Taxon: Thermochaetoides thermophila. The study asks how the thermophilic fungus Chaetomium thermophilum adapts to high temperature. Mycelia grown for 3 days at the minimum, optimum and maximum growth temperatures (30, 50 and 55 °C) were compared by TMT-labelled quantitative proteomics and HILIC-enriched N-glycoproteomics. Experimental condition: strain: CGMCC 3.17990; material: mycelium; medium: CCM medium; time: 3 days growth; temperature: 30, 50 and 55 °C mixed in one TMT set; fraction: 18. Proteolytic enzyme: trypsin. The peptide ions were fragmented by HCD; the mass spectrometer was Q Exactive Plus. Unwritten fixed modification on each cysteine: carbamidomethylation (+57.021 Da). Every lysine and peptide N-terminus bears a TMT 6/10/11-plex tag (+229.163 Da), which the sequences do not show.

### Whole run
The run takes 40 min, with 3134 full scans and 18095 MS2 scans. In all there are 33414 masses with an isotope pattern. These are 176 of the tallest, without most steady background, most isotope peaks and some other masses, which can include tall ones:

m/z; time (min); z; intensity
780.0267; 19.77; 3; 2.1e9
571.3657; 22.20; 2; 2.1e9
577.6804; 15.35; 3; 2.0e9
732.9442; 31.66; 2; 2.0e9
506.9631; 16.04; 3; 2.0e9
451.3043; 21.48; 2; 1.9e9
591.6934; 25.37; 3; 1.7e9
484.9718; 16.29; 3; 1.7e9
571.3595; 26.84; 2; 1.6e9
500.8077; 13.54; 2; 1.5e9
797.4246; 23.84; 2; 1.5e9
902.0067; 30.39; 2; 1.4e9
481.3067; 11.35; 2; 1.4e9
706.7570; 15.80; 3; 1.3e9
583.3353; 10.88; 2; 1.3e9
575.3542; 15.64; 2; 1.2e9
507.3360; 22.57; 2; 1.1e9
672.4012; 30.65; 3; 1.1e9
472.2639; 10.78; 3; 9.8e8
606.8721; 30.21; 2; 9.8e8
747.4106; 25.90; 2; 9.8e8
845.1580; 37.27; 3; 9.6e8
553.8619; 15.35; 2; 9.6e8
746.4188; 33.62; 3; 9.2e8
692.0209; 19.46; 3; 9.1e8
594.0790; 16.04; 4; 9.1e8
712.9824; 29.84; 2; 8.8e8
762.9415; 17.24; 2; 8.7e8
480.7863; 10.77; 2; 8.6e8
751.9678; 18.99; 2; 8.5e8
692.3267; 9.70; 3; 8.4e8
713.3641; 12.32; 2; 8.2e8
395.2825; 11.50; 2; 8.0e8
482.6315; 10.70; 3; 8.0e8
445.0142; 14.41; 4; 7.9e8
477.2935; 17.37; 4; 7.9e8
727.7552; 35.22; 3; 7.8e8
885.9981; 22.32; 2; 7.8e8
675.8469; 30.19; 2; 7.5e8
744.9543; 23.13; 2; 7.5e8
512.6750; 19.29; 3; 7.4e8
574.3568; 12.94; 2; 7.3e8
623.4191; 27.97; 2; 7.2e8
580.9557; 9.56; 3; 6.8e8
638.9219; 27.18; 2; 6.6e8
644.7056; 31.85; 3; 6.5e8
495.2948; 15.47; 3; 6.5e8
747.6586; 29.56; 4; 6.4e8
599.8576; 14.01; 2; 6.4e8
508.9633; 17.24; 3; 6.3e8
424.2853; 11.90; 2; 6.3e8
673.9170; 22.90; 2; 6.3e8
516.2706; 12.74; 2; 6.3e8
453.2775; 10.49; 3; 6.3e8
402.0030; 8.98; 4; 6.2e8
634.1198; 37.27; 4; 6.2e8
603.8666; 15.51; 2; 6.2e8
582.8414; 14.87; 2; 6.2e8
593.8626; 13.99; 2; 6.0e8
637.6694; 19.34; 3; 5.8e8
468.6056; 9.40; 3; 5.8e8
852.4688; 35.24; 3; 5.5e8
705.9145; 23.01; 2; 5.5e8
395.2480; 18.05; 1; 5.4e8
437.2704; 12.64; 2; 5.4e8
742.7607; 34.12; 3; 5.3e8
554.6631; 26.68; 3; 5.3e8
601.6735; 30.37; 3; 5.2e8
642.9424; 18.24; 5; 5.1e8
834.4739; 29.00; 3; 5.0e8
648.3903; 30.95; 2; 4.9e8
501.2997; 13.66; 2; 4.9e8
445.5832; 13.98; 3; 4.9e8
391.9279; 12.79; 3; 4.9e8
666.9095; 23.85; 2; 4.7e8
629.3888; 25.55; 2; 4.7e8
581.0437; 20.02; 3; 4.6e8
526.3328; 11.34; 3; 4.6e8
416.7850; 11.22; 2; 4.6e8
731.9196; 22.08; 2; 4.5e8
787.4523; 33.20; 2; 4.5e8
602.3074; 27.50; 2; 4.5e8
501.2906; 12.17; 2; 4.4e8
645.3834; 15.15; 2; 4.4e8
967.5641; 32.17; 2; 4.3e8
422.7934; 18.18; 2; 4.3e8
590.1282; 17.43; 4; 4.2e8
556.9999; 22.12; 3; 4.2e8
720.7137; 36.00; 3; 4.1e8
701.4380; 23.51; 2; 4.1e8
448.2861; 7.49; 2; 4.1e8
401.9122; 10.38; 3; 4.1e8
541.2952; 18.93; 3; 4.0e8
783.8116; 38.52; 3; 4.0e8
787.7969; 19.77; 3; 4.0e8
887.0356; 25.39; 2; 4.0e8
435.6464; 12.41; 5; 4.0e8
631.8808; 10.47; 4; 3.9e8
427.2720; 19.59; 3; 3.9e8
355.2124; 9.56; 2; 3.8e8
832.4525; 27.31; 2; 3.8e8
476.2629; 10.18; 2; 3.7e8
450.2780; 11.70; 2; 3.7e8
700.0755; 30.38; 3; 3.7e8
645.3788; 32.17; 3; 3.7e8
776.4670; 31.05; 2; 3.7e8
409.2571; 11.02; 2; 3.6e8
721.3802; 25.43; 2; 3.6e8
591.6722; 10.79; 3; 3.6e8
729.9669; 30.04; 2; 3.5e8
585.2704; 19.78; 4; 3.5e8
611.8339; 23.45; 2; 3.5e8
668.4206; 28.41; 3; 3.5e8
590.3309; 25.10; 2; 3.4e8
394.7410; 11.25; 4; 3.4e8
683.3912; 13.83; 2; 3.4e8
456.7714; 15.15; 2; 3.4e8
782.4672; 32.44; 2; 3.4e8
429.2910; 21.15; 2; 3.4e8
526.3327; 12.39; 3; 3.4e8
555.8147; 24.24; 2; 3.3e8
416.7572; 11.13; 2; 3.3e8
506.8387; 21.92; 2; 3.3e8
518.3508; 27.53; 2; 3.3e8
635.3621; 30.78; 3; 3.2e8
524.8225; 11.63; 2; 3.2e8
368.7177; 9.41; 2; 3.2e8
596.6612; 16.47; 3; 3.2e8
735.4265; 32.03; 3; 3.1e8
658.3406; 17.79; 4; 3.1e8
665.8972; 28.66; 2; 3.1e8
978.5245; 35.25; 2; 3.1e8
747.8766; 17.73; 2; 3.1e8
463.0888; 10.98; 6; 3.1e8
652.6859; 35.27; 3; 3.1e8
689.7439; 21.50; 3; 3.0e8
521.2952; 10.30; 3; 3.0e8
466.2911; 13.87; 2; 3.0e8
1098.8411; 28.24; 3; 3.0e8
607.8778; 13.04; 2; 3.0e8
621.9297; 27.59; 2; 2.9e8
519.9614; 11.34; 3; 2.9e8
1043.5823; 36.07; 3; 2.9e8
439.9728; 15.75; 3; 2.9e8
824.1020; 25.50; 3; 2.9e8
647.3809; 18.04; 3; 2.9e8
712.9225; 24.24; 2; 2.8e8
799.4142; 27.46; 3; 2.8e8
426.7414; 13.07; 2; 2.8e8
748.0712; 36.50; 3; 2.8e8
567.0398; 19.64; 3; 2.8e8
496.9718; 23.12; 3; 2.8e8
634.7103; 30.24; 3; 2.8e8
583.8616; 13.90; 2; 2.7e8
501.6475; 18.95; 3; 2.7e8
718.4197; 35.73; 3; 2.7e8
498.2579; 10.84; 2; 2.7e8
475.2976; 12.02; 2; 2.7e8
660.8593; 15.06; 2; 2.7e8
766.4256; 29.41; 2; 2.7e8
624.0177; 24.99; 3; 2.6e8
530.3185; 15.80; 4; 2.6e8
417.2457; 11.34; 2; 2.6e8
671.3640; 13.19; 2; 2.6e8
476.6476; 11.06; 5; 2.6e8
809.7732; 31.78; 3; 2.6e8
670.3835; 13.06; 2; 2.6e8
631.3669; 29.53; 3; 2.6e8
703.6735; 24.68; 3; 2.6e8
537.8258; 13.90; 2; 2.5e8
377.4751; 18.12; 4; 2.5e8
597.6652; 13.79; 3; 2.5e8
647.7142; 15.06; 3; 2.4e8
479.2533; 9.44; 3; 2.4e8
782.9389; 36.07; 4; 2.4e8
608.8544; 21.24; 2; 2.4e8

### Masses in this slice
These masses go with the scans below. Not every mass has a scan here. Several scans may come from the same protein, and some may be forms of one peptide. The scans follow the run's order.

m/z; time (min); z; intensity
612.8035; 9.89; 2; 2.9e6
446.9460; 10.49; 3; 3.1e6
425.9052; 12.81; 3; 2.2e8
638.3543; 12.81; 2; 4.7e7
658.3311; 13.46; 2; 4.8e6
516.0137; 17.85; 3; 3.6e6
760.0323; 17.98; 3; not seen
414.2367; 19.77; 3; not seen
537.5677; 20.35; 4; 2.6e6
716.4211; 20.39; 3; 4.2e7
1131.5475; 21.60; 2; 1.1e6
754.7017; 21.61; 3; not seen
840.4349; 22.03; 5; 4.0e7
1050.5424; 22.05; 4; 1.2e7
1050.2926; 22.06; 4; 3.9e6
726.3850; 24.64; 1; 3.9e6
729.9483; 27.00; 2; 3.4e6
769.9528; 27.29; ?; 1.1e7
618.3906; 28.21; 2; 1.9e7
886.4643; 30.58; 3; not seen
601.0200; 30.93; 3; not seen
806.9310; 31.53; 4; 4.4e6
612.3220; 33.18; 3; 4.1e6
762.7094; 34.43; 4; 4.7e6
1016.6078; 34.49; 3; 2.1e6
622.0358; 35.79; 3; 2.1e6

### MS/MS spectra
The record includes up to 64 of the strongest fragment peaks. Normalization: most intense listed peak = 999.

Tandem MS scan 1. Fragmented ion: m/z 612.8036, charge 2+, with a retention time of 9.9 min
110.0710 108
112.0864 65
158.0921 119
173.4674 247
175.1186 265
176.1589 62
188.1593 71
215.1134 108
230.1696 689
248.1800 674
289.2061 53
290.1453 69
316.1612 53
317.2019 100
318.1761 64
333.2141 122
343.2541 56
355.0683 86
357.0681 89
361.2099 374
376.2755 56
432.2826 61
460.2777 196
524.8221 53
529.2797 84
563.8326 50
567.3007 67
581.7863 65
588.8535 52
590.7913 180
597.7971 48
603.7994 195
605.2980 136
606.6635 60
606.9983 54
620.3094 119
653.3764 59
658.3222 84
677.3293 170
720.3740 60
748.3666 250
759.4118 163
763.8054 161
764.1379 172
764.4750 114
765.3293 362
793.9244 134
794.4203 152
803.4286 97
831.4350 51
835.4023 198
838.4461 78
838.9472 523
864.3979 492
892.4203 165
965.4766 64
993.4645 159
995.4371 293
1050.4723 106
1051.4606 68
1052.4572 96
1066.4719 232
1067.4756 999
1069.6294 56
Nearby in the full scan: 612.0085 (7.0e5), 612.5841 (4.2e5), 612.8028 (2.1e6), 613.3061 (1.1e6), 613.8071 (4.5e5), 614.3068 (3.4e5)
Candidate peptides:
#1 MVCGASGTGR | 99%
Explained peaks: 175.12 is y1+, 605.30 is y7+, 765.33 is y8+, 864.40 is y9+, 361.21 is b1+, 460.28 is b2+, 620.31 is b3+, 677.33 is b4+, 748.37 is b5+, 835.40 is b6+, 892.42 is b7+, 993.46 is b8+, 158.09 is y1-NH3+, 215.11 is y2-NH3+, 316.16 is y3-NH3+, 333.21 is a1+, 432.28 is a2+, 720.37 is a5+, 965.48 is a8+, 603.80 is prec-H2O++, 112.09 is R-NH3 immonium, 230.17 is intact tag

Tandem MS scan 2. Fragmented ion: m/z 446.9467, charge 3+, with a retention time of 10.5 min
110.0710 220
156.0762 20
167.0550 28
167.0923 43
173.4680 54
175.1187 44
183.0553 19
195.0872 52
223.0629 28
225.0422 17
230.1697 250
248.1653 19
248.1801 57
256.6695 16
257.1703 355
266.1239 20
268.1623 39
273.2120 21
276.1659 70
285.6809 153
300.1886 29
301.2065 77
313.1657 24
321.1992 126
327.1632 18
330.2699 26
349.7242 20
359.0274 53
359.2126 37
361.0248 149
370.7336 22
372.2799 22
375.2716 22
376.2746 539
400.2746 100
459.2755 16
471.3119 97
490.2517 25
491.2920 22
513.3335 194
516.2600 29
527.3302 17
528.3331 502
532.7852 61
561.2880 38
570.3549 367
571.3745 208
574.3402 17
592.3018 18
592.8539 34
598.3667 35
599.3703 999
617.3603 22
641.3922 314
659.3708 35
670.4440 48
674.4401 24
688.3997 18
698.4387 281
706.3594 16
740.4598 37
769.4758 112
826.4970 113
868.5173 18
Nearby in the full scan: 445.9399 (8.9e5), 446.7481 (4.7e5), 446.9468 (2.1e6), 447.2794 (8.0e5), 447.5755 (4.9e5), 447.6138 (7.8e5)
Candidate peptides:
#1 AVAGAVAGHK | 99%
Explained peaks: 376.27 is y1+, 513.33 is y2+, 257.17 is y2++, 570.35 is y3+, 285.68 is y3++, 641.39 is y4+, 321.20 is y4++, 740.46 is y5+, 370.73 is y5++, 868.52 is y7+, 301.21 is b1+, 400.27 is b2+, 471.31 is b3+, 528.33 is b4+, 599.37 is b5+, 698.44 is b6+, 769.48 is b7+, 826.50 is b8+, 273.21 is a1+, 372.28 is a2+, 571.37 is a5+, 670.44 is a6+, 167.09 is int GH-CO, 195.09 is int GH, 266.12 is int AGH, 110.07 is H immonium, 230.17 is intact tag

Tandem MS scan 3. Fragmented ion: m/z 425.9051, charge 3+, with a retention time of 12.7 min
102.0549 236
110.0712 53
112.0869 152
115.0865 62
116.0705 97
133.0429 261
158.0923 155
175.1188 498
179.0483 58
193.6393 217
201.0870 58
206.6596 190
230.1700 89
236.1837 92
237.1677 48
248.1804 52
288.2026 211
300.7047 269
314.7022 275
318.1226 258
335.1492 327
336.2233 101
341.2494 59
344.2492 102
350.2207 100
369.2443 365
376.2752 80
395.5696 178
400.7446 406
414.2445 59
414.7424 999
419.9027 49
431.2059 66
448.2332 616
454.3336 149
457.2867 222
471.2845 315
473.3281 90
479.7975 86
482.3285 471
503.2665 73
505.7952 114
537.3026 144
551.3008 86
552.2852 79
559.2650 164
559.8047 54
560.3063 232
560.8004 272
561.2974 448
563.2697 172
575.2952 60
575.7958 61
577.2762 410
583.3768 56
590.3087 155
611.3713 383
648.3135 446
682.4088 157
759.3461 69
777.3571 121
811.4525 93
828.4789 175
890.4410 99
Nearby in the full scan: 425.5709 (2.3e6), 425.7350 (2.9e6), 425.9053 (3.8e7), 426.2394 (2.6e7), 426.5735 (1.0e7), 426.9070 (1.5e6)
Candidate peptides:
#1 RLEAELCR | 99%
Explained peaks: 175.12 is y1+, 335.15 is y2+, 448.23 is y3+, 577.28 is y4+, 648.31 is y5+, 777.36 is y6+, 890.44 is y7+, 193.64 is b1++, 314.70 is b3++, 350.22 is b4++, 828.48 is b5+, 414.74 is b5++, 471.28 is b6++, 551.30 is b7++, 158.09 is y1-NH3+, 318.12 is y2-NH3+, 431.21 is y3-NH3+, 559.27 is y4-H2O+, 759.35 is y6-H2O+, 482.33 is b2-NH3+, 611.37 is b3-NH3+, 682.41 is b4-NH3+, 811.45 is b5-NH3+, 419.90 is prec-H2O+++, 201.09 is int EA, 102.05 is E immonium, 112.09 is R-NH3 immonium, 133.04 is C(cam) immonium, 230.17 is intact tag

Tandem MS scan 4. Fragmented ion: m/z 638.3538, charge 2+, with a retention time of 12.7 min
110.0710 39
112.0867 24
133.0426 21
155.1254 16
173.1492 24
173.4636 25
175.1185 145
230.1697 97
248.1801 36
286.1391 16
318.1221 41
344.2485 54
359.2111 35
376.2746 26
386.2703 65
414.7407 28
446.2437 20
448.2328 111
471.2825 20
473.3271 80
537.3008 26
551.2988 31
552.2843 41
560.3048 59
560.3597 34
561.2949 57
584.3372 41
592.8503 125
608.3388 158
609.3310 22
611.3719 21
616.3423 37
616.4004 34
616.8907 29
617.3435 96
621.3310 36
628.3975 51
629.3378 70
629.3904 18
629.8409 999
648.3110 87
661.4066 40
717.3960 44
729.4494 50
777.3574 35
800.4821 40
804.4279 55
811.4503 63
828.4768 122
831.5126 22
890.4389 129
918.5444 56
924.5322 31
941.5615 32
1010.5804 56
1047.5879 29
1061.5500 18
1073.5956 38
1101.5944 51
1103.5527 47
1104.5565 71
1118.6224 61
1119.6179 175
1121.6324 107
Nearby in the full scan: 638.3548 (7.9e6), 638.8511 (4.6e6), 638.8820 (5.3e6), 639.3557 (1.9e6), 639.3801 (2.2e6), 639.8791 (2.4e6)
The same neutral mass as scan 3, at another charge and at about the same time. The peaks in common include scan 3's b5++, b6++, b7++, y1+, y3+, y5+, y6+ and y7+.
Candidate peptides:
#1 RLEAELCR | 99%
Explained peaks: 175.12 is y1+, 448.23 is y3+, 648.31 is y5+, 777.36 is y6+, 890.44 is y7+, 386.27 is b1+, 628.40 is b3+, 828.48 is b5+, 414.74 is b5++, 941.56 is b6+, 471.28 is b6++, 1101.59 is b7+, 551.30 is b7++, 318.12 is y2-NH3+, 611.37 is b3-NH3+, 811.45 is b5-NH3+, 924.53 is b6-NH3+, 800.48 is a5+, 1073.60 is a7+, 629.84 is prec-NH3++, 112.09 is R-NH3 immonium, 133.04 is C(cam) immonium, 230.17 is intact tag
Likely also present: ESGLTSPK, 2+, precursor 638.88. Ions: 376.27 is y1+, 446.24 is b2+, 473.33 is y2+, 560.36 is y3+, 661.41 is y4+, 717.40 is b5+, 804.43 is b6+, 831.51 is y6+, 918.54 is y7+

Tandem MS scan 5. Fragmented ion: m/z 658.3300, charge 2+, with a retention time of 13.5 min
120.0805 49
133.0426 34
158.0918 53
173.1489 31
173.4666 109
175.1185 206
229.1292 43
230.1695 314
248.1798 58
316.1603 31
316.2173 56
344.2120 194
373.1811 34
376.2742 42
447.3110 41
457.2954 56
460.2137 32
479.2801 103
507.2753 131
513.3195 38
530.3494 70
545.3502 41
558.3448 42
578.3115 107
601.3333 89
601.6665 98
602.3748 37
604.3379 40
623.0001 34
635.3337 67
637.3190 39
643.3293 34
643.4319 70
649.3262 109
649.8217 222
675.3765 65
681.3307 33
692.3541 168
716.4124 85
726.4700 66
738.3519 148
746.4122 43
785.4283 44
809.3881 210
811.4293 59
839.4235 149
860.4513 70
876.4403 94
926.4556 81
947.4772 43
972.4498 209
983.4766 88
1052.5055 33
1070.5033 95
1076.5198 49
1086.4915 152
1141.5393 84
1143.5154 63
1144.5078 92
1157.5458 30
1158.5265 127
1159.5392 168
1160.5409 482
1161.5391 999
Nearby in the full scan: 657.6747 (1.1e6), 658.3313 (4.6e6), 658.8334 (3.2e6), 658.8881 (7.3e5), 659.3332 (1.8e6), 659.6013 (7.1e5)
Candidate peptides:
#1 NYAGGFSGSAR | 99%
Explained peaks: 175.12 is y1+, 681.33 is y7+, 738.35 is y8+, 809.39 is y9+, 972.45 is y10+, 344.21 is b1+, 507.28 is b2+, 578.31 is b3+, 635.33 is b4+, 692.35 is b5+, 839.42 is b6+, 926.46 is b7+, 983.48 is b8+, 1070.50 is b9+, 1141.54 is b10+, 158.09 is y1-NH3+, 229.13 is y2-NH3+, 316.16 is y3-NH3+, 373.18 is y4-NH3+, 460.21 is y5-NH3+, 1052.51 is b9-H2O+, 316.22 is a1+, 479.28 is a2+, 811.43 is a6+, 649.33 is prec-H2O++, 649.82 is prec-NH3++, 120.08 is F immonium, 230.17 is intact tag

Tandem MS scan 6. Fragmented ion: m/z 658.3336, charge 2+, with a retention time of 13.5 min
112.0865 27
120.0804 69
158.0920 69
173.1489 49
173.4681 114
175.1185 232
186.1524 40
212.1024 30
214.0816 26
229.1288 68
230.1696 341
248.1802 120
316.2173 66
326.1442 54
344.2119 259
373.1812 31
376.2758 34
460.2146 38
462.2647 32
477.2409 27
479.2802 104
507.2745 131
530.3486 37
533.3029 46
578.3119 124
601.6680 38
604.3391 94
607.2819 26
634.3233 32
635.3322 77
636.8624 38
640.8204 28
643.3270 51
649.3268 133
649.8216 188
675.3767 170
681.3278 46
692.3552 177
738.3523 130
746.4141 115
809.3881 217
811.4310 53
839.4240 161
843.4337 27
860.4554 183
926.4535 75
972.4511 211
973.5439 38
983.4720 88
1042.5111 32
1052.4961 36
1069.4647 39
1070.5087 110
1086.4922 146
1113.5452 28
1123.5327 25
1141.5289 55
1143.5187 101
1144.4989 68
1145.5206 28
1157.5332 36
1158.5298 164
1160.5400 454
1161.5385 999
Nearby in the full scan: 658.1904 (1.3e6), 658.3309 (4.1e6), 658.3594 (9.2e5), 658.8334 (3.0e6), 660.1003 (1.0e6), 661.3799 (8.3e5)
Same precursor as scan 5 and at about the same time. Recurring here: that scan's b7+, b8+, b9+, y1+, y7+, y8+, y9+ and y10+.
Candidate peptides:
#1 NYAGGFSGSAR | 99%
Explained peaks: 175.12 is y1+, 477.24 is y5+, 681.33 is y7+, 738.35 is y8+, 809.39 is y9+, 972.45 is y10+, 344.21 is b1+, 507.27 is b2+, 578.31 is b3+, 635.33 is b4+, 692.36 is b5+, 839.42 is b6+, 926.45 is b7+, 983.47 is b8+, 1070.51 is b9+, 158.09 is y1-NH3+, 229.13 is y2-NH3+, 373.18 is y4-NH3+, 460.21 is y5-NH3+, 607.28 is y6-NH3+, 1052.50 is b9-H2O+, 1123.53 is b10-H2O+, 316.22 is a1+, 479.28 is a2+, 811.43 is a6+, 1042.51 is a9+, 649.33 is prec-H2O++, 649.82 is prec-NH3++, 112.09 is R-NH3 immonium, 120.08 is F immonium, 230.17 is intact tag

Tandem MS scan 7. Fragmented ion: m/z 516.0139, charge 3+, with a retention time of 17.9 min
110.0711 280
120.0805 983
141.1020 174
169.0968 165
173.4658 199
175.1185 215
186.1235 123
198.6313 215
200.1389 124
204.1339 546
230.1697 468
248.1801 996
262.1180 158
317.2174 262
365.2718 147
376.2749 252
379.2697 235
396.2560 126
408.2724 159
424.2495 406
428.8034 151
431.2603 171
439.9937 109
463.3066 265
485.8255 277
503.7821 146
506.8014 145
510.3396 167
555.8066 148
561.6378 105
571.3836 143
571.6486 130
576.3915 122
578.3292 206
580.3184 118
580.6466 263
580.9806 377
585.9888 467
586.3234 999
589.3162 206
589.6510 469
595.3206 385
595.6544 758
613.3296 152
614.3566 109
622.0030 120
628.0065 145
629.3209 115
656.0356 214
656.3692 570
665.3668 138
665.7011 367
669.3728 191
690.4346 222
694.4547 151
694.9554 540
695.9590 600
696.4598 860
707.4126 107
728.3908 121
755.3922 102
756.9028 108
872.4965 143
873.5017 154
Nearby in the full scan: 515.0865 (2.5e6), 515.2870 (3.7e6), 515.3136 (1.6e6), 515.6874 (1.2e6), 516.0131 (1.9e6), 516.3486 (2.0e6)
Candidate peptides:
#1 KGLVNLSK | 90%
Explained peaks: 376.27 is y1+, 463.31 is y2+, 576.39 is y3+, 690.43 is y4+, 379.27 is b3++, 428.80 is b4++, 485.83 is b5++, 510.34 is prec-NH3+++, 230.17 is intact tag

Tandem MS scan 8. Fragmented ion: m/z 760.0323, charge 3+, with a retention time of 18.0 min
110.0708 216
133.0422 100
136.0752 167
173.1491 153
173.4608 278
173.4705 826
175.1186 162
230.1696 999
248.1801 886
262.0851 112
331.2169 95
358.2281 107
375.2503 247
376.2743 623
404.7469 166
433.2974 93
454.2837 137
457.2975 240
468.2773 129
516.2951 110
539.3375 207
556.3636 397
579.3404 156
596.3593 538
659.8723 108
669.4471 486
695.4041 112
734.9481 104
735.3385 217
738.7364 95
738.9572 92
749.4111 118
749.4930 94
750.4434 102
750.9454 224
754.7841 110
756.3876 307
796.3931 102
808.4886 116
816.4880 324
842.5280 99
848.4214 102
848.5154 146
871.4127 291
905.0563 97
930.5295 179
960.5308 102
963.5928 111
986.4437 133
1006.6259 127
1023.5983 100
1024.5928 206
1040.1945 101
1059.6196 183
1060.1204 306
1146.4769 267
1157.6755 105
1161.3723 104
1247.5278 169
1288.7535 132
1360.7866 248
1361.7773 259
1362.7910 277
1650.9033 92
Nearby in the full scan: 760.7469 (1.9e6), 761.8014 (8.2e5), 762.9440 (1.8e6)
Candidate peptides:
#1 QVVLM[+15.9949]NTTCDDCGYK | 99%
Explained peaks: 376.27 is y1+, 539.34 is y2+, 596.36 is y3+, 756.39 is y4+, 871.41 is y5+, 986.44 is y6+, 1146.48 is y7+, 1247.53 is y8+, 358.23 is b1+, 457.30 is b2+, 556.36 is b3+, 669.45 is b4+, 816.49 is b5+, 930.53 is b6+, 579.34 is y3-NH3+, 133.04 is C(cam) immonium, 136.08 is Y immonium, 230.17 is intact tag

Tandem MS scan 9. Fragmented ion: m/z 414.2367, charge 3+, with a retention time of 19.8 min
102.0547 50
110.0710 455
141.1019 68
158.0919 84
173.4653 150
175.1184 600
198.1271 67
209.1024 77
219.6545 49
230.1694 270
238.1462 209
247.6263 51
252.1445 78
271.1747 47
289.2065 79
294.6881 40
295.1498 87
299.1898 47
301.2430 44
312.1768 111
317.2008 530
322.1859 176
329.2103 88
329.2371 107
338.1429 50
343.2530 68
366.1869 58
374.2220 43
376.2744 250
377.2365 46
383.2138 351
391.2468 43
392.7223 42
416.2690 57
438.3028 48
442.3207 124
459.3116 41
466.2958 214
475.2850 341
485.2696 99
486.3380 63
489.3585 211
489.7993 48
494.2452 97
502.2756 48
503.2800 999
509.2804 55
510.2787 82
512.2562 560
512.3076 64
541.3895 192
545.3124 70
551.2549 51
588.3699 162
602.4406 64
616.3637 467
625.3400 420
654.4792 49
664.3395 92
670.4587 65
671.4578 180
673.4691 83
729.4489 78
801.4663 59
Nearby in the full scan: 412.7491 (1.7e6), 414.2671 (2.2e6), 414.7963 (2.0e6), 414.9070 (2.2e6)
Candidate peptides:
#1 SWILEAHR | 99%
Explained peaks: 175.12 is y1+, 312.18 is y2+, 383.21 is y3+, 512.26 is y4+, 625.34 is y5+, 317.20 is b1+, 503.28 is b2+, 616.36 is b3+, 729.45 is b4+, 158.09 is y1-NH3+, 295.15 is y2-NH3+, 366.19 is y3-NH3+, 494.25 is y4-H2O+, 247.63 is y4-H2O++, 485.27 is b2-H2O+, 289.21 is a1+, 475.29 is a2+, 588.37 is a3+, 209.10 is int AH, 338.14 is int EAH, 102.05 is E immonium, 110.07 is H immonium, 230.17 is intact tag

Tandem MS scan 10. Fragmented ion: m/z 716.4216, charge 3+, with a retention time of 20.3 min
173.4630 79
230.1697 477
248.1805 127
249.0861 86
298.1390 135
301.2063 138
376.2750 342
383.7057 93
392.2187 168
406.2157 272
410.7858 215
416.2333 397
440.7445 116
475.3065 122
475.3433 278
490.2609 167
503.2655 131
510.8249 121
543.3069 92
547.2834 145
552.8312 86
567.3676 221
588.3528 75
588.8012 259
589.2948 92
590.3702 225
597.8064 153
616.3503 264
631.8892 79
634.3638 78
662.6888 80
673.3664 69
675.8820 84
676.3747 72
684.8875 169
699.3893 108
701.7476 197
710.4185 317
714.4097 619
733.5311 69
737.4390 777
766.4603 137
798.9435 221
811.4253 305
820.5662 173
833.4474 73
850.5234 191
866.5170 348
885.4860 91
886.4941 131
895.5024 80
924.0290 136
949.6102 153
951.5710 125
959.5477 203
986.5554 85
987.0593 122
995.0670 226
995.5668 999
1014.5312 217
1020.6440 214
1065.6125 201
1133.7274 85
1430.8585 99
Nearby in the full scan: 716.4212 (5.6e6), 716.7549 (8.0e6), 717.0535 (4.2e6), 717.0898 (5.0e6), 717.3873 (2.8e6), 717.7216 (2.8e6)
Candidate peptides:
#1 ADSLTPAELAESKK | 99%
Explained peaks: 376.28 is y1+, 733.53 is y2+, 820.57 is y3+, 410.79 is y3++, 949.61 is y4+, 475.31 is y4++, 1020.64 is y5+, 510.82 is y5++, 1133.73 is y6+, 567.37 is y6++, 631.89 is y7++, 1430.86 is y9+, 766.46 is y10++, 866.52 is y12++, 924.03 is y13++, 301.21 is b1+, 416.23 is b2+, 503.27 is b3+, 616.35 is b4+, 885.49 is b7+, 1014.53 is b8+, 886.49 is b13++, 699.39 is b5-H2O+, 588.35 is a4+, 710.42 is prec-H2O+++, 298.14 is int PAE, 230.17 is intact tag

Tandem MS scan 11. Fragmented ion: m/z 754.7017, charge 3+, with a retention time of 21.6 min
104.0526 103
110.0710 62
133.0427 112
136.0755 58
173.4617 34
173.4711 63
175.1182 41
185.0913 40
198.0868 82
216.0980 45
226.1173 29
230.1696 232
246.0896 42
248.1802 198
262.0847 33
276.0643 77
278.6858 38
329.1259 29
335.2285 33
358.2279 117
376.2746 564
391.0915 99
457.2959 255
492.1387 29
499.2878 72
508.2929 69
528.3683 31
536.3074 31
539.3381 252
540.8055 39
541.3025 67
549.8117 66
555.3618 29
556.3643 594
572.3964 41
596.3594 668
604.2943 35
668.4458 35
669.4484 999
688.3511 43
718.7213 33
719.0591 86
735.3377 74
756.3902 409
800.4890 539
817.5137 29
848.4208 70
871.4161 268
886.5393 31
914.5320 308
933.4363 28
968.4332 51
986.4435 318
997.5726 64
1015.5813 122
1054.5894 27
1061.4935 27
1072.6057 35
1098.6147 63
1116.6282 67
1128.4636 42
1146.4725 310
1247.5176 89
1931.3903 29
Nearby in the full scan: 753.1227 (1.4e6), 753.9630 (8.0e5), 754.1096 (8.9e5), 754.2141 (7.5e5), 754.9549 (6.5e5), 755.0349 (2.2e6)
Compared with scan 8, the neutral mass is about 15.99 Da lighter. Shared peaks include that scan's y1+, y2+, y3+, y4+, y5+, y6+, y7+ and y8+. Shifted by that mass: that scan's b5+ to 800.49, b6+ to 914.53.
Candidate peptides:
#1 QVVLMNTTCDDCGYK | 99%
Explained peaks: 376.27 is y1+, 539.34 is y2+, 596.36 is y3+, 756.39 is y4+, 871.42 is y5+, 986.44 is y6+, 1146.47 is y7+, 1247.52 is y8+, 358.23 is b1+, 457.30 is b2+, 556.36 is b3+, 669.45 is b4+, 800.49 is b5+, 914.53 is b6+, 1015.58 is b7+, 1116.63 is b8+, 968.43 is y6-H2O+, 1128.46 is y7-H2O+, 997.57 is b7-H2O+, 1098.61 is b8-H2O+, 528.37 is a3+, 886.54 is a6+, 198.09 is int NT-H2O, 216.10 is int NT, 246.09 is int MN, 262.08 is int TC, 276.06 is int CD, 391.09 is int CDD, 492.14 is int TCDD, 104.05 is M immonium, 133.04 is C(cam) immonium, 136.08 is Y immonium, 230.17 is intact tag

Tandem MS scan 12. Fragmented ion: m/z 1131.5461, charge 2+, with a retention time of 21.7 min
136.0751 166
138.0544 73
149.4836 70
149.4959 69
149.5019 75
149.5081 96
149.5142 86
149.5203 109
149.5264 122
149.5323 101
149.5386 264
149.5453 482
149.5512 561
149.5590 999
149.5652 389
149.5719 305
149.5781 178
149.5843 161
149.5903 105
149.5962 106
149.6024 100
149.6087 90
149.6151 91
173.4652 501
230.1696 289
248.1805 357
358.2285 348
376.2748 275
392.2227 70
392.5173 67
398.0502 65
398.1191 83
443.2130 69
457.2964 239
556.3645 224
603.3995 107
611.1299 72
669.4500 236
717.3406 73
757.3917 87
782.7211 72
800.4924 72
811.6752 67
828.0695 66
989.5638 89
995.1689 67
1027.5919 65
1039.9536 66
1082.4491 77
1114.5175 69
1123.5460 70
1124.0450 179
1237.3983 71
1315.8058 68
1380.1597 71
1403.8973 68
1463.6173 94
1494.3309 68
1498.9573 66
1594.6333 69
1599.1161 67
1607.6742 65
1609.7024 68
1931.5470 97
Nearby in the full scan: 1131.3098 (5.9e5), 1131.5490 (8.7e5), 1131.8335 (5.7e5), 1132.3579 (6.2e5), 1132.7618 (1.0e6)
Same neutral mass as scan 11, at another charge and at about the same time. The peaks in common include scan 11's b1+, b2+, b3+, b4+, b5+ and y1+.
Candidate peptides:
#1 QVVLMNTTCDDCGYK | 90%
Explained peaks: 376.27 is y1+, 358.23 is b1+, 457.30 is b2+, 556.36 is b3+, 669.45 is b4+, 800.49 is b5+, 136.08 is Y immonium, 230.17 is intact tag

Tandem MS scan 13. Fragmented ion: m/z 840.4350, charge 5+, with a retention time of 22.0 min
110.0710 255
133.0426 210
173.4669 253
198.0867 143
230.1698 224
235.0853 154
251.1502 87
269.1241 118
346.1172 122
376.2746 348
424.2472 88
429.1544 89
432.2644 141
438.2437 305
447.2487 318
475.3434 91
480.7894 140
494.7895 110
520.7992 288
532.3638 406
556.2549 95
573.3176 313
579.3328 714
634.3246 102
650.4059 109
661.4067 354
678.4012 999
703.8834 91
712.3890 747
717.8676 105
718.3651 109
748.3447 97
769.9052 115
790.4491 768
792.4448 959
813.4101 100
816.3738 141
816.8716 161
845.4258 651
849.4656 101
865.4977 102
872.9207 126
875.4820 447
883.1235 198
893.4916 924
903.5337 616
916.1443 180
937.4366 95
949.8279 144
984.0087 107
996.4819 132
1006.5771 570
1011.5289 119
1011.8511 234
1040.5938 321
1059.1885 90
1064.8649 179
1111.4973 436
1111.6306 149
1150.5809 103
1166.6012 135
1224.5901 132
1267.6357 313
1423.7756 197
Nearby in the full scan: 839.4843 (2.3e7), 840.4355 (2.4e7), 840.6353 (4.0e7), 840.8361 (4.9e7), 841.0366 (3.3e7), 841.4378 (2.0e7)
Candidate peptides:
#1 TTFVNTLCGQTVLPHKECDDPNTAHLEEGVK | 99%
Explained peaks: 376.27 is y1+, 475.34 is y2+, 532.36 is y3+, 661.41 is y4+, 790.45 is y5+, 903.53 is y6+, 1040.59 is y7+, 520.80 is y7++, 1111.63 is y8+, 1423.78 is y11+, 712.39 is y11++, 769.91 is y12++, 1150.58 is y16++, 1267.64 is y18++, 845.43 is y18+++, 883.12 is y19+++, 916.14 is y20+++, 949.83 is y21+++, 1011.53 is y23+++, 1064.86 is y24+++, 432.26 is b2+, 579.33 is b3+, 678.40 is b4+, 792.44 is b5+, 893.49 is b6+, 1006.58 is b7+, 1166.60 is b8+, 703.88 is y11-NH3++, 875.48 is b6-H2O+, 650.41 is a4+, 865.50 is a6+, 251.15 is int HL, 346.12 is int CGQ, 996.48 is int PHKECD, 110.07 is H immonium, 133.04 is C(cam) immonium, 230.17 is intact tag

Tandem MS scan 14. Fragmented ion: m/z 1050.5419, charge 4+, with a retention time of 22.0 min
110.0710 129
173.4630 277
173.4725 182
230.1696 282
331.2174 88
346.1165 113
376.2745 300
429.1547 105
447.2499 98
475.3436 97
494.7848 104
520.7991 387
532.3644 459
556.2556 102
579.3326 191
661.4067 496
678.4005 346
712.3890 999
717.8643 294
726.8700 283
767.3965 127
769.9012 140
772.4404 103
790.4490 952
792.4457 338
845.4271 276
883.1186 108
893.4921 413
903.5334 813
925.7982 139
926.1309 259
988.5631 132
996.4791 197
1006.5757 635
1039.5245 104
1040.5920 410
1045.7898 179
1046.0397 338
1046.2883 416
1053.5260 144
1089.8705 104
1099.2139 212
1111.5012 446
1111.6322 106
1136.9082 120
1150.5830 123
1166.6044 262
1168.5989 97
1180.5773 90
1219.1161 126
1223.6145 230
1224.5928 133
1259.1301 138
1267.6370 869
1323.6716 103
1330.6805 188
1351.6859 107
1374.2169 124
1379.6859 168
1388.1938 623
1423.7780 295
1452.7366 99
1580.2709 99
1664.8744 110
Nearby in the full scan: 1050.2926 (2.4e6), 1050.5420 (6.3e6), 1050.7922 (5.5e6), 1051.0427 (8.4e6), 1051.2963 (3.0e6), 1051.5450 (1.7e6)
Candidate peptides:
#1 TTFVNTLCGQTVLPHKECDDPNTAHLEEGVK selected as M+1 | 99%
Explained peaks: 376.27 is y1+, 475.34 is y2+, 532.36 is y3+, 661.41 is y4+, 790.45 is y5+, 903.53 is y6+, 1040.59 is y7+, 520.80 is y7++, 1111.63 is y8+, 1423.78 is y11+, 712.39 is y11++, 769.90 is y12++, 1150.58 is y16++, 767.40 is y16+++, 1219.12 is y17++, 1267.64 is y18++, 845.43 is y18+++, 883.12 is y19+++, 331.22 is b1+, 579.33 is b3+, 678.40 is b4+, 792.45 is b5+, 893.49 is b6+, 1006.58 is b7+, 1166.60 is b8+, 1351.69 is b10+, 1452.74 is b11+, 1664.87 is b13+, 1330.68 is b19++, 1388.19 is b20++, 925.80 is b20+++, 1053.53 is b24+++, 1099.21 is b25+++, 1136.91 is b26+++, 772.44 is y5-H2O+, 1259.13 is y18-NH3++, 988.56 is b7-H2O+, 1379.69 is b20-NH3++, 1045.79 is prec-H2O++++, 1046.04 is prec-NH3++++, 346.12 is int CGQ, 996.48 is int PHKECD, 110.07 is H immonium, 230.17 is intact tag, 926.13 is b20+++ isotope, 1046.29 is prec-NH3++++ isotope

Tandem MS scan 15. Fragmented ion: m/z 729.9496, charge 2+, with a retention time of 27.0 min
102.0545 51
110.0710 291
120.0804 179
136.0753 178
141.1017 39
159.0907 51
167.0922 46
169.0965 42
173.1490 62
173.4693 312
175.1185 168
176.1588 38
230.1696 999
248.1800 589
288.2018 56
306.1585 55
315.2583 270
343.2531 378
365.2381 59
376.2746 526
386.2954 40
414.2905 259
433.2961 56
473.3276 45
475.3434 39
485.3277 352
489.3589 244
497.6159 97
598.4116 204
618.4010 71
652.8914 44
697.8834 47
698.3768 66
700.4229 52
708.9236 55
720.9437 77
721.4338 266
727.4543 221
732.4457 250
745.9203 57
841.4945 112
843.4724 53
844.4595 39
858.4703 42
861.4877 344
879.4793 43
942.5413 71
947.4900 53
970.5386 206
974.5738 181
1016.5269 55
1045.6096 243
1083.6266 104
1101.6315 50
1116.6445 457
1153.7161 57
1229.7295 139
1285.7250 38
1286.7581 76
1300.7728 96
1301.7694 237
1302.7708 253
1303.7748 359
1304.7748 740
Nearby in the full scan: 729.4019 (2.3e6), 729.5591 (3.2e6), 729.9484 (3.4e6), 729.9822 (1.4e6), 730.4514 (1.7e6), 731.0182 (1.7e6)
Candidate peptides:
#1 IAAIENELK | 99%
Explained peaks: 376.27 is y1+, 489.36 is y2+, 618.40 is y3+, 732.45 is y4+, 861.49 is y5+, 974.57 is y6+, 1045.61 is y7+, 1116.64 is y8+, 343.25 is b1+, 414.29 is b2+, 485.33 is b3+, 598.41 is b4+, 727.45 is b5+, 841.49 is b6+, 970.54 is b7+, 1083.63 is b8+, 843.47 is y5-H2O+, 844.46 is y5-NH3+, 315.26 is a1+, 386.30 is a2+, 942.54 is a7+, 720.94 is prec-H2O++, 721.43 is prec-NH3++, 102.05 is E immonium, 230.17 is intact tag

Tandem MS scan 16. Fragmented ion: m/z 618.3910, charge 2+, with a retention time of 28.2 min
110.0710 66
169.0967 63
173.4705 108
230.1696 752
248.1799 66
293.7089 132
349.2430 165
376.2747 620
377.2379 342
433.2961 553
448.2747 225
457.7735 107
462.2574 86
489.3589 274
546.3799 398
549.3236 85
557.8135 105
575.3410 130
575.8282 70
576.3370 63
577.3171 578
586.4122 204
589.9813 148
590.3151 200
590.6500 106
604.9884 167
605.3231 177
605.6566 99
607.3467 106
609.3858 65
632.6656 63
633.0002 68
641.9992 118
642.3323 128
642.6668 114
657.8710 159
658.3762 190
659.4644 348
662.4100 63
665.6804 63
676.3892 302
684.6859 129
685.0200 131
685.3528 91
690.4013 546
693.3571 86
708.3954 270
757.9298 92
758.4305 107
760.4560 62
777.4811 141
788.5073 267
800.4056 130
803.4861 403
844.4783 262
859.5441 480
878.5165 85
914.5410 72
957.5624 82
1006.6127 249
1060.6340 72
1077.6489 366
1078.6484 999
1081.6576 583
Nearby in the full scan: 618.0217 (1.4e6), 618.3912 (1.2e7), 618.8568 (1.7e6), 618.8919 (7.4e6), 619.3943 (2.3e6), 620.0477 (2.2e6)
Candidate peptides:
#1 FAELIGK | 99%
Explained peaks: 376.27 is y1+, 433.30 is y2+, 546.38 is y3+, 659.46 is y4+, 788.51 is y5+, 859.54 is y6+, 377.24 is b1+, 448.27 is b2+, 577.32 is b3+, 690.40 is b4+, 803.49 is b5+, 349.24 is a1+, 549.32 is a3+, 662.41 is a4+, 609.39 is prec-H2O++, 230.17 is intact tag

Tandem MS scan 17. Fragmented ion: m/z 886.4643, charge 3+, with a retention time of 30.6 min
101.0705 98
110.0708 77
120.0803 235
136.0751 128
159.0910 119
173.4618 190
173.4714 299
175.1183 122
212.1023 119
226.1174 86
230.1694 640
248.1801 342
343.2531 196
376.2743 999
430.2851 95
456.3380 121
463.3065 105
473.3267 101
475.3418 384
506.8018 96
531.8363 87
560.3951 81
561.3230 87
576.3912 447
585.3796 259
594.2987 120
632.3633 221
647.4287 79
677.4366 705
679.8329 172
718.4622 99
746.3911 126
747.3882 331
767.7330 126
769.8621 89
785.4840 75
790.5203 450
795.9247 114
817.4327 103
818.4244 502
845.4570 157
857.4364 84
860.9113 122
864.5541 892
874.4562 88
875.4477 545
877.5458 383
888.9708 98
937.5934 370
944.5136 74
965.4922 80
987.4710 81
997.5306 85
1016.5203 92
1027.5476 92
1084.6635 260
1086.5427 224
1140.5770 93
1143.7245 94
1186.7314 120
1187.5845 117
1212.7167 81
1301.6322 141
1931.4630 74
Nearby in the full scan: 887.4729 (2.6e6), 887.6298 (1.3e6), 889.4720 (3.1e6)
Candidate peptides:
#1 LSMAN[+0.9840]AGPNTNGSQFFITTVK | 90%
Explained peaks: 376.27 is y1+, 475.34 is y2+, 576.39 is y3+, 677.44 is y4+, 790.52 is y5+, 937.59 is y6+, 1084.66 is y7+, 1212.72 is y8+, 343.25 is b1+, 430.29 is b2+, 561.32 is b3+, 632.36 is b4+, 747.39 is b5+, 818.42 is b6+, 875.45 is b7+, 1086.54 is b9+, 1187.58 is b10+, 1301.63 is b11+, 857.44 is b7-H2O+, 212.10 is int PN, 226.12 is int AGP, 101.07 is Q immonium, 120.08 is F immonium, 230.17 is intact tag

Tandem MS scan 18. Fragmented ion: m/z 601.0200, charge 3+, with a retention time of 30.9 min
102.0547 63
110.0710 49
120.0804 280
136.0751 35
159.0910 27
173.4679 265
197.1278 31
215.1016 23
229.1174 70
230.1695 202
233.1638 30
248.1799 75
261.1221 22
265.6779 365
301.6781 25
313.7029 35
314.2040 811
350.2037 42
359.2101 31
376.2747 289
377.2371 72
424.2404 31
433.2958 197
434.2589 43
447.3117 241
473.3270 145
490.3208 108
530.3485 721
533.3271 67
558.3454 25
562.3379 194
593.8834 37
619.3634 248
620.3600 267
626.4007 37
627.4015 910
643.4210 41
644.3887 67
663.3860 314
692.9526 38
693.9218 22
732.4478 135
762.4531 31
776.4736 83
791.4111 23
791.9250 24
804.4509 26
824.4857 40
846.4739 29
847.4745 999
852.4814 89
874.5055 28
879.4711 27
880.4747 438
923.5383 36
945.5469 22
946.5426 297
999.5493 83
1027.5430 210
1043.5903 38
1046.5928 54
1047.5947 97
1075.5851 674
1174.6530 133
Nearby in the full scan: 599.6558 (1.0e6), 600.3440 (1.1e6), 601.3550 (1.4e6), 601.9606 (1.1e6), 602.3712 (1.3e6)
Candidate peptides:
#1 FIELDVEVPPGK | 99%
Explained peaks: 376.27 is y1+, 433.30 is y2+, 530.35 is y3+, 265.68 is y3++, 627.40 is y4+, 314.20 is y4++, 377.24 is b1+, 490.32 is b2+, 619.36 is b3+, 732.45 is b4+, 847.47 is b5+, 946.54 is b6+, 1075.59 is b7+, 1174.65 is b8+, 1047.59 is a7+, 197.13 is int VP, 215.10 is int DV, 229.12 is int LD, 102.05 is E immonium, 120.08 is F immonium, 230.17 is intact tag

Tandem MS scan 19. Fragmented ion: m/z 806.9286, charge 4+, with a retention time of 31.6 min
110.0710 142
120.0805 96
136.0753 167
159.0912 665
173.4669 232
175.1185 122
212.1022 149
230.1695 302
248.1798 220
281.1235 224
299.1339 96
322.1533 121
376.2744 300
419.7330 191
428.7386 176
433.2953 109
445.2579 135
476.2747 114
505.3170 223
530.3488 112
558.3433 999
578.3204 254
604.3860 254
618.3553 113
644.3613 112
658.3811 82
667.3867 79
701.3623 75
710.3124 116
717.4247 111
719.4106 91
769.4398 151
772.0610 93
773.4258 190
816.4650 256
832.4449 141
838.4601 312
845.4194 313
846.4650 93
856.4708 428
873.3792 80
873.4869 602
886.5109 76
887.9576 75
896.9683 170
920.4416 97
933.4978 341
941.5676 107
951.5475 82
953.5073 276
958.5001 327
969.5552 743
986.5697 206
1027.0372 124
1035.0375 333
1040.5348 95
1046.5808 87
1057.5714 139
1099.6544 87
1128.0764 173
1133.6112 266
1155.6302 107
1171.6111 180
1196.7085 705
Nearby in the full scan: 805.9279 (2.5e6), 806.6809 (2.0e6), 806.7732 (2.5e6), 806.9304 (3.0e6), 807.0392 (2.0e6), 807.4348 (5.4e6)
Candidate peptides: unidentified
Some peaks fit a peptide that may have been co-isolated: EQVDSGLVGGISLSEVSAATLR, 3+, precursor 806.44. Ions: 175.12 is y1+, 618.36 is y6+, 701.36 is b4+, 717.42 is y7+, 845.42 is b6+, 846.47 is y8+, 933.50 is y9+, 958.50 is b7+, 1046.58 is y10+, 1057.57 is b8+, 1133.61 is y11+, 1171.61 is b10+

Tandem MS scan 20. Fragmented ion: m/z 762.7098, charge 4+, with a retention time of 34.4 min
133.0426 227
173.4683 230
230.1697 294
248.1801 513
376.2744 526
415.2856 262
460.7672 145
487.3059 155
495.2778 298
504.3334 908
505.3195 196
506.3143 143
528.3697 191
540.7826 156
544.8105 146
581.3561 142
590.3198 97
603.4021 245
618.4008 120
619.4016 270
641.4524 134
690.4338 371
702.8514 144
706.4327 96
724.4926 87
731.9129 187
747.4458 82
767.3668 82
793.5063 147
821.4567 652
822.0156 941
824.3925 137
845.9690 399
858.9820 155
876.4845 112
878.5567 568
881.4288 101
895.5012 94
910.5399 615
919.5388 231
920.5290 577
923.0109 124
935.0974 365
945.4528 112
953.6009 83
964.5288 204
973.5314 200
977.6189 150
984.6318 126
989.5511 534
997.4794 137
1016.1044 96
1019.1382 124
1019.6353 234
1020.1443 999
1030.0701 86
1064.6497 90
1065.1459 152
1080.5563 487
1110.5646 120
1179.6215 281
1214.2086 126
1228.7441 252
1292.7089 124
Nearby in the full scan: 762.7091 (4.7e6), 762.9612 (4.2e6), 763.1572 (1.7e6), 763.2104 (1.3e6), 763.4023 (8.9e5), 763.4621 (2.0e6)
Candidate peptides:
#1 YLISDVCVLLGKPLVSAASVQK | 99%
Explained peaks: 376.27 is y1+, 504.33 is y2+, 603.40 is y3+, 690.43 is y4+, 919.54 is y7+, 1228.74 is y10+, 793.51 is y11++, 822.02 is y12++, 878.56 is y13++, 935.10 is y14++, 984.63 is y15++, 1064.65 is y16++, 506.31 is b2+, 619.40 is b3+, 706.43 is b4+, 821.46 is b5+, 920.53 is b6+, 1080.56 is b7+, 1179.62 is b8+, 1292.71 is b9+, 910.54 is b12++, 1065.15 is b15++, 487.31 is y2-NH3+, 1214.21 is b19-H2O++, 415.29 is int GK, 528.37 is int LGK, 641.45 is int LLGK, 133.04 is C(cam) immonium, 230.17 is intact tag

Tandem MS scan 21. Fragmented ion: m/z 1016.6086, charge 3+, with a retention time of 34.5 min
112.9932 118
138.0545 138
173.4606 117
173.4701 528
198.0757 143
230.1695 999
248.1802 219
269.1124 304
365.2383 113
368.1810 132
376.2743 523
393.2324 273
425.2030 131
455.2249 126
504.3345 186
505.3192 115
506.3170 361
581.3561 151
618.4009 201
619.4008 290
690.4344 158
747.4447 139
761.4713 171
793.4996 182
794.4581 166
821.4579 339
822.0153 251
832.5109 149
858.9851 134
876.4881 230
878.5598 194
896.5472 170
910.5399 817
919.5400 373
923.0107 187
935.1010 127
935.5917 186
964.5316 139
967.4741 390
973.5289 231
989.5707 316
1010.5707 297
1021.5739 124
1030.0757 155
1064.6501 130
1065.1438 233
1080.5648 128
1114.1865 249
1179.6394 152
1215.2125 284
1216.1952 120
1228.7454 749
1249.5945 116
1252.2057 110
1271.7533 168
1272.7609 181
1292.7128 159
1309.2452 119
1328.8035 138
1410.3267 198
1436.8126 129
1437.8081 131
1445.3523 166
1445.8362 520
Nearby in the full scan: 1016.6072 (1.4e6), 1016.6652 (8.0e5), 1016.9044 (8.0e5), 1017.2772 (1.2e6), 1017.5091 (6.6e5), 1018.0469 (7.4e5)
The same neutral mass as scan 20, in a different charge state and at about the same time. The peaks in common include scan 20's y4+, y7+, y10+, y11++, y12++, y13++, y14++ and y16++.
Candidate peptides:
#1 YLISDVCVLLGKPLVSAASVQK | 99%
Explained peaks: 376.27 is y1+, 504.33 is y2+, 690.43 is y4+, 761.47 is y5+, 832.51 is y6+, 919.54 is y7+, 1228.75 is y10+, 793.50 is y11++, 822.02 is y12++, 878.56 is y13++, 935.10 is y14++, 1064.65 is y16++, 1114.19 is y17++, 1215.21 is y19++, 1271.75 is y20++, 393.23 is b1+, 506.32 is b2+, 619.40 is b3+, 821.46 is b5+, 1080.56 is b7+, 1292.71 is b9+, 910.54 is b12++, 1065.14 is b15++, 365.24 is a1+, 230.17 is intact tag

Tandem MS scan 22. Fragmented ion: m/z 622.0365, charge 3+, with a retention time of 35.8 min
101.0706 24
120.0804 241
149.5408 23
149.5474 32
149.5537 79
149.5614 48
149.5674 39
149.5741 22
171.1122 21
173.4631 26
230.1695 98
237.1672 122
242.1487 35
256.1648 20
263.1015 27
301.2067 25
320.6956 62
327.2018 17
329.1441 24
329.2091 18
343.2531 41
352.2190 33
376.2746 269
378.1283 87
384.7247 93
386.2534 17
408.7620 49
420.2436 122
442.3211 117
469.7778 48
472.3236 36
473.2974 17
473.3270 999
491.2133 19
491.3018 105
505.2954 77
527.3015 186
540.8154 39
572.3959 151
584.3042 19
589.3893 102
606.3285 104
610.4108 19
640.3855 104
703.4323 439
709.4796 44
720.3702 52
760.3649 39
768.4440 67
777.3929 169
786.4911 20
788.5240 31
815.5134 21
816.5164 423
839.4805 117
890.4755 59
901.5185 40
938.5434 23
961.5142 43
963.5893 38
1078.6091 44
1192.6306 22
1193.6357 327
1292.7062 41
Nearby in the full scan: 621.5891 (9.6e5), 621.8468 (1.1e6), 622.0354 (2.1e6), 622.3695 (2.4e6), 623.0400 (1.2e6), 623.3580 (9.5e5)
Candidate peptides:
#1 IVFNLFDDVVPK | 99%
Explained peaks: 376.27 is y1+, 473.33 is y2+, 237.17 is y2++, 572.40 is y3+, 786.49 is y5+, 901.52 is y6+, 343.25 is b1+, 442.32 is b2+, 589.39 is b3+, 703.43 is b4+, 816.52 is b5+, 963.59 is b6+, 1078.61 is b7+, 1193.64 is b8+, 1292.71 is b9+, 788.52 is a5+, 263.10 is int FD, 378.13 is int FDD, 491.21 is int LFDD, 120.08 is F immonium, 230.17 is intact tag

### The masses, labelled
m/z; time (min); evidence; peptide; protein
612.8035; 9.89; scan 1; MVCGASGTGR; Septin-type G domain-containing protein (G0S0R8)
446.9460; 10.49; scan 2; AVAGAVAGHK; LysM domain-containing protein (G0S5W8)
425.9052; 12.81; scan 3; RLEAELCR; LysM domain-containing protein (G0S5W8)
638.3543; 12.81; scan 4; RLEAELCR; LysM domain-containing protein (G0S5W8)
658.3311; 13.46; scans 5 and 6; NYAGGFSGSAR; LysM domain-containing protein (G0S5W8)
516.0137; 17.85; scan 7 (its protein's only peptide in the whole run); KGLVNLSK; RING-14 protein (G0SAY6) (rests on one peptide)
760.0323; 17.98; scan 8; QVVLM[+15.9949]NTTCDDCGYK; Zinc finger domain-containing protein (G0RY32)
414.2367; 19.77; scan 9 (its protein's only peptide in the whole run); SWILEAHR; Ubiquitin-protein ligase-like protein (G0SBU9) (rests on one peptide)
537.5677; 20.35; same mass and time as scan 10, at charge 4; ADSLTPAELAESKK; Septin-type G domain-containing protein (G0S0R8)
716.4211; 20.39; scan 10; ADSLTPAELAESKK; Septin-type G domain-containing protein (G0S0R8)
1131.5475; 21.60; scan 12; QVVLMNTTCDDCGYK; Zinc finger domain-containing protein (G0RY32)
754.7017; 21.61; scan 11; QVVLMNTTCDDCGYK; Zinc finger domain-containing protein (G0RY32)
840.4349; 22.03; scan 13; TTFVNTLCGQTVLPHKECDDPNTAHLEEGVK; Septin-type G domain-containing protein (G0S0R8)
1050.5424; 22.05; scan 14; TTFVNTLCGQTVLPHKECDDPNTAHLEEGVK selected as M+1; Septin-type G domain-containing protein (G0S0R8)
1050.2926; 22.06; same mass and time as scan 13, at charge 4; TTFVNTLCGQTVLPHKECDDPNTAHLEEGVK; Septin-type G domain-containing protein (G0S0R8)
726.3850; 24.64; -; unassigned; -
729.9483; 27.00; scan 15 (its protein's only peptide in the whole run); IAAIENELK; Mitochondrial import inner membrane translocase subunit (G0SHW2) (rests on one peptide)
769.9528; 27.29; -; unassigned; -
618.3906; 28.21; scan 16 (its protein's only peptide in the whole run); FAELIGK; DUF1996 domain-containing protein (G0S751) (rests on one peptide)
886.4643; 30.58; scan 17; LSMAN[+0.9840]AGPNTNGSQFFITTVK; Peptidyl-prolyl cis-trans isomerase (G0SBZ8)
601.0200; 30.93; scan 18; FIELDVEVPPGK; Zinc finger domain-containing protein (G0RY32)
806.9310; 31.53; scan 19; unassigned; -
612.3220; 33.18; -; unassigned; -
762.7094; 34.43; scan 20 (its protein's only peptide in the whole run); YLISDVCVLLGKPLVSAASVQK; uba4 (rests on one peptide)
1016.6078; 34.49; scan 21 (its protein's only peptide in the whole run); YLISDVCVLLGKPLVSAASVQK; uba4 (rests on one peptide)
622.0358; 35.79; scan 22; IVFNLFDDVVPK; Peptidyl-prolyl cis-trans isomerase (G0SBZ8)

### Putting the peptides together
- Scans 1, 10, 13 and 14: 3 peptides of Septin-type G domain-containing protein (CTHT_0011000, G0S0R8, Chaetomium thermophilum). These scans cover residues 23-63 and 170-183 of its 397 residues.
- Scans 2, 3, 4, 5 and 6: 3 peptides of LysM domain-containing protein (CTHT_0025200, G0S5W8, Chaetomium thermophilum). These scans cover residues 78-87, 149-159 and 294-301 of its 327 residues.
- Scans 8, 11, 12 and 18: 2 peptides of Zinc finger domain-containing protein (CTHT_0005220, G0RY32, Chaetomium thermophilum). These scans cover residues 111-122 and 263-277 of its 468 residues.
- Scans 17 and 22: 2 peptides of Peptidyl-prolyl cis-trans isomerase (CTHT_0055370, G0SBZ8, Chaetomium thermophilum). These scans cover residues 81-92 and 159-179 of its 230 residues.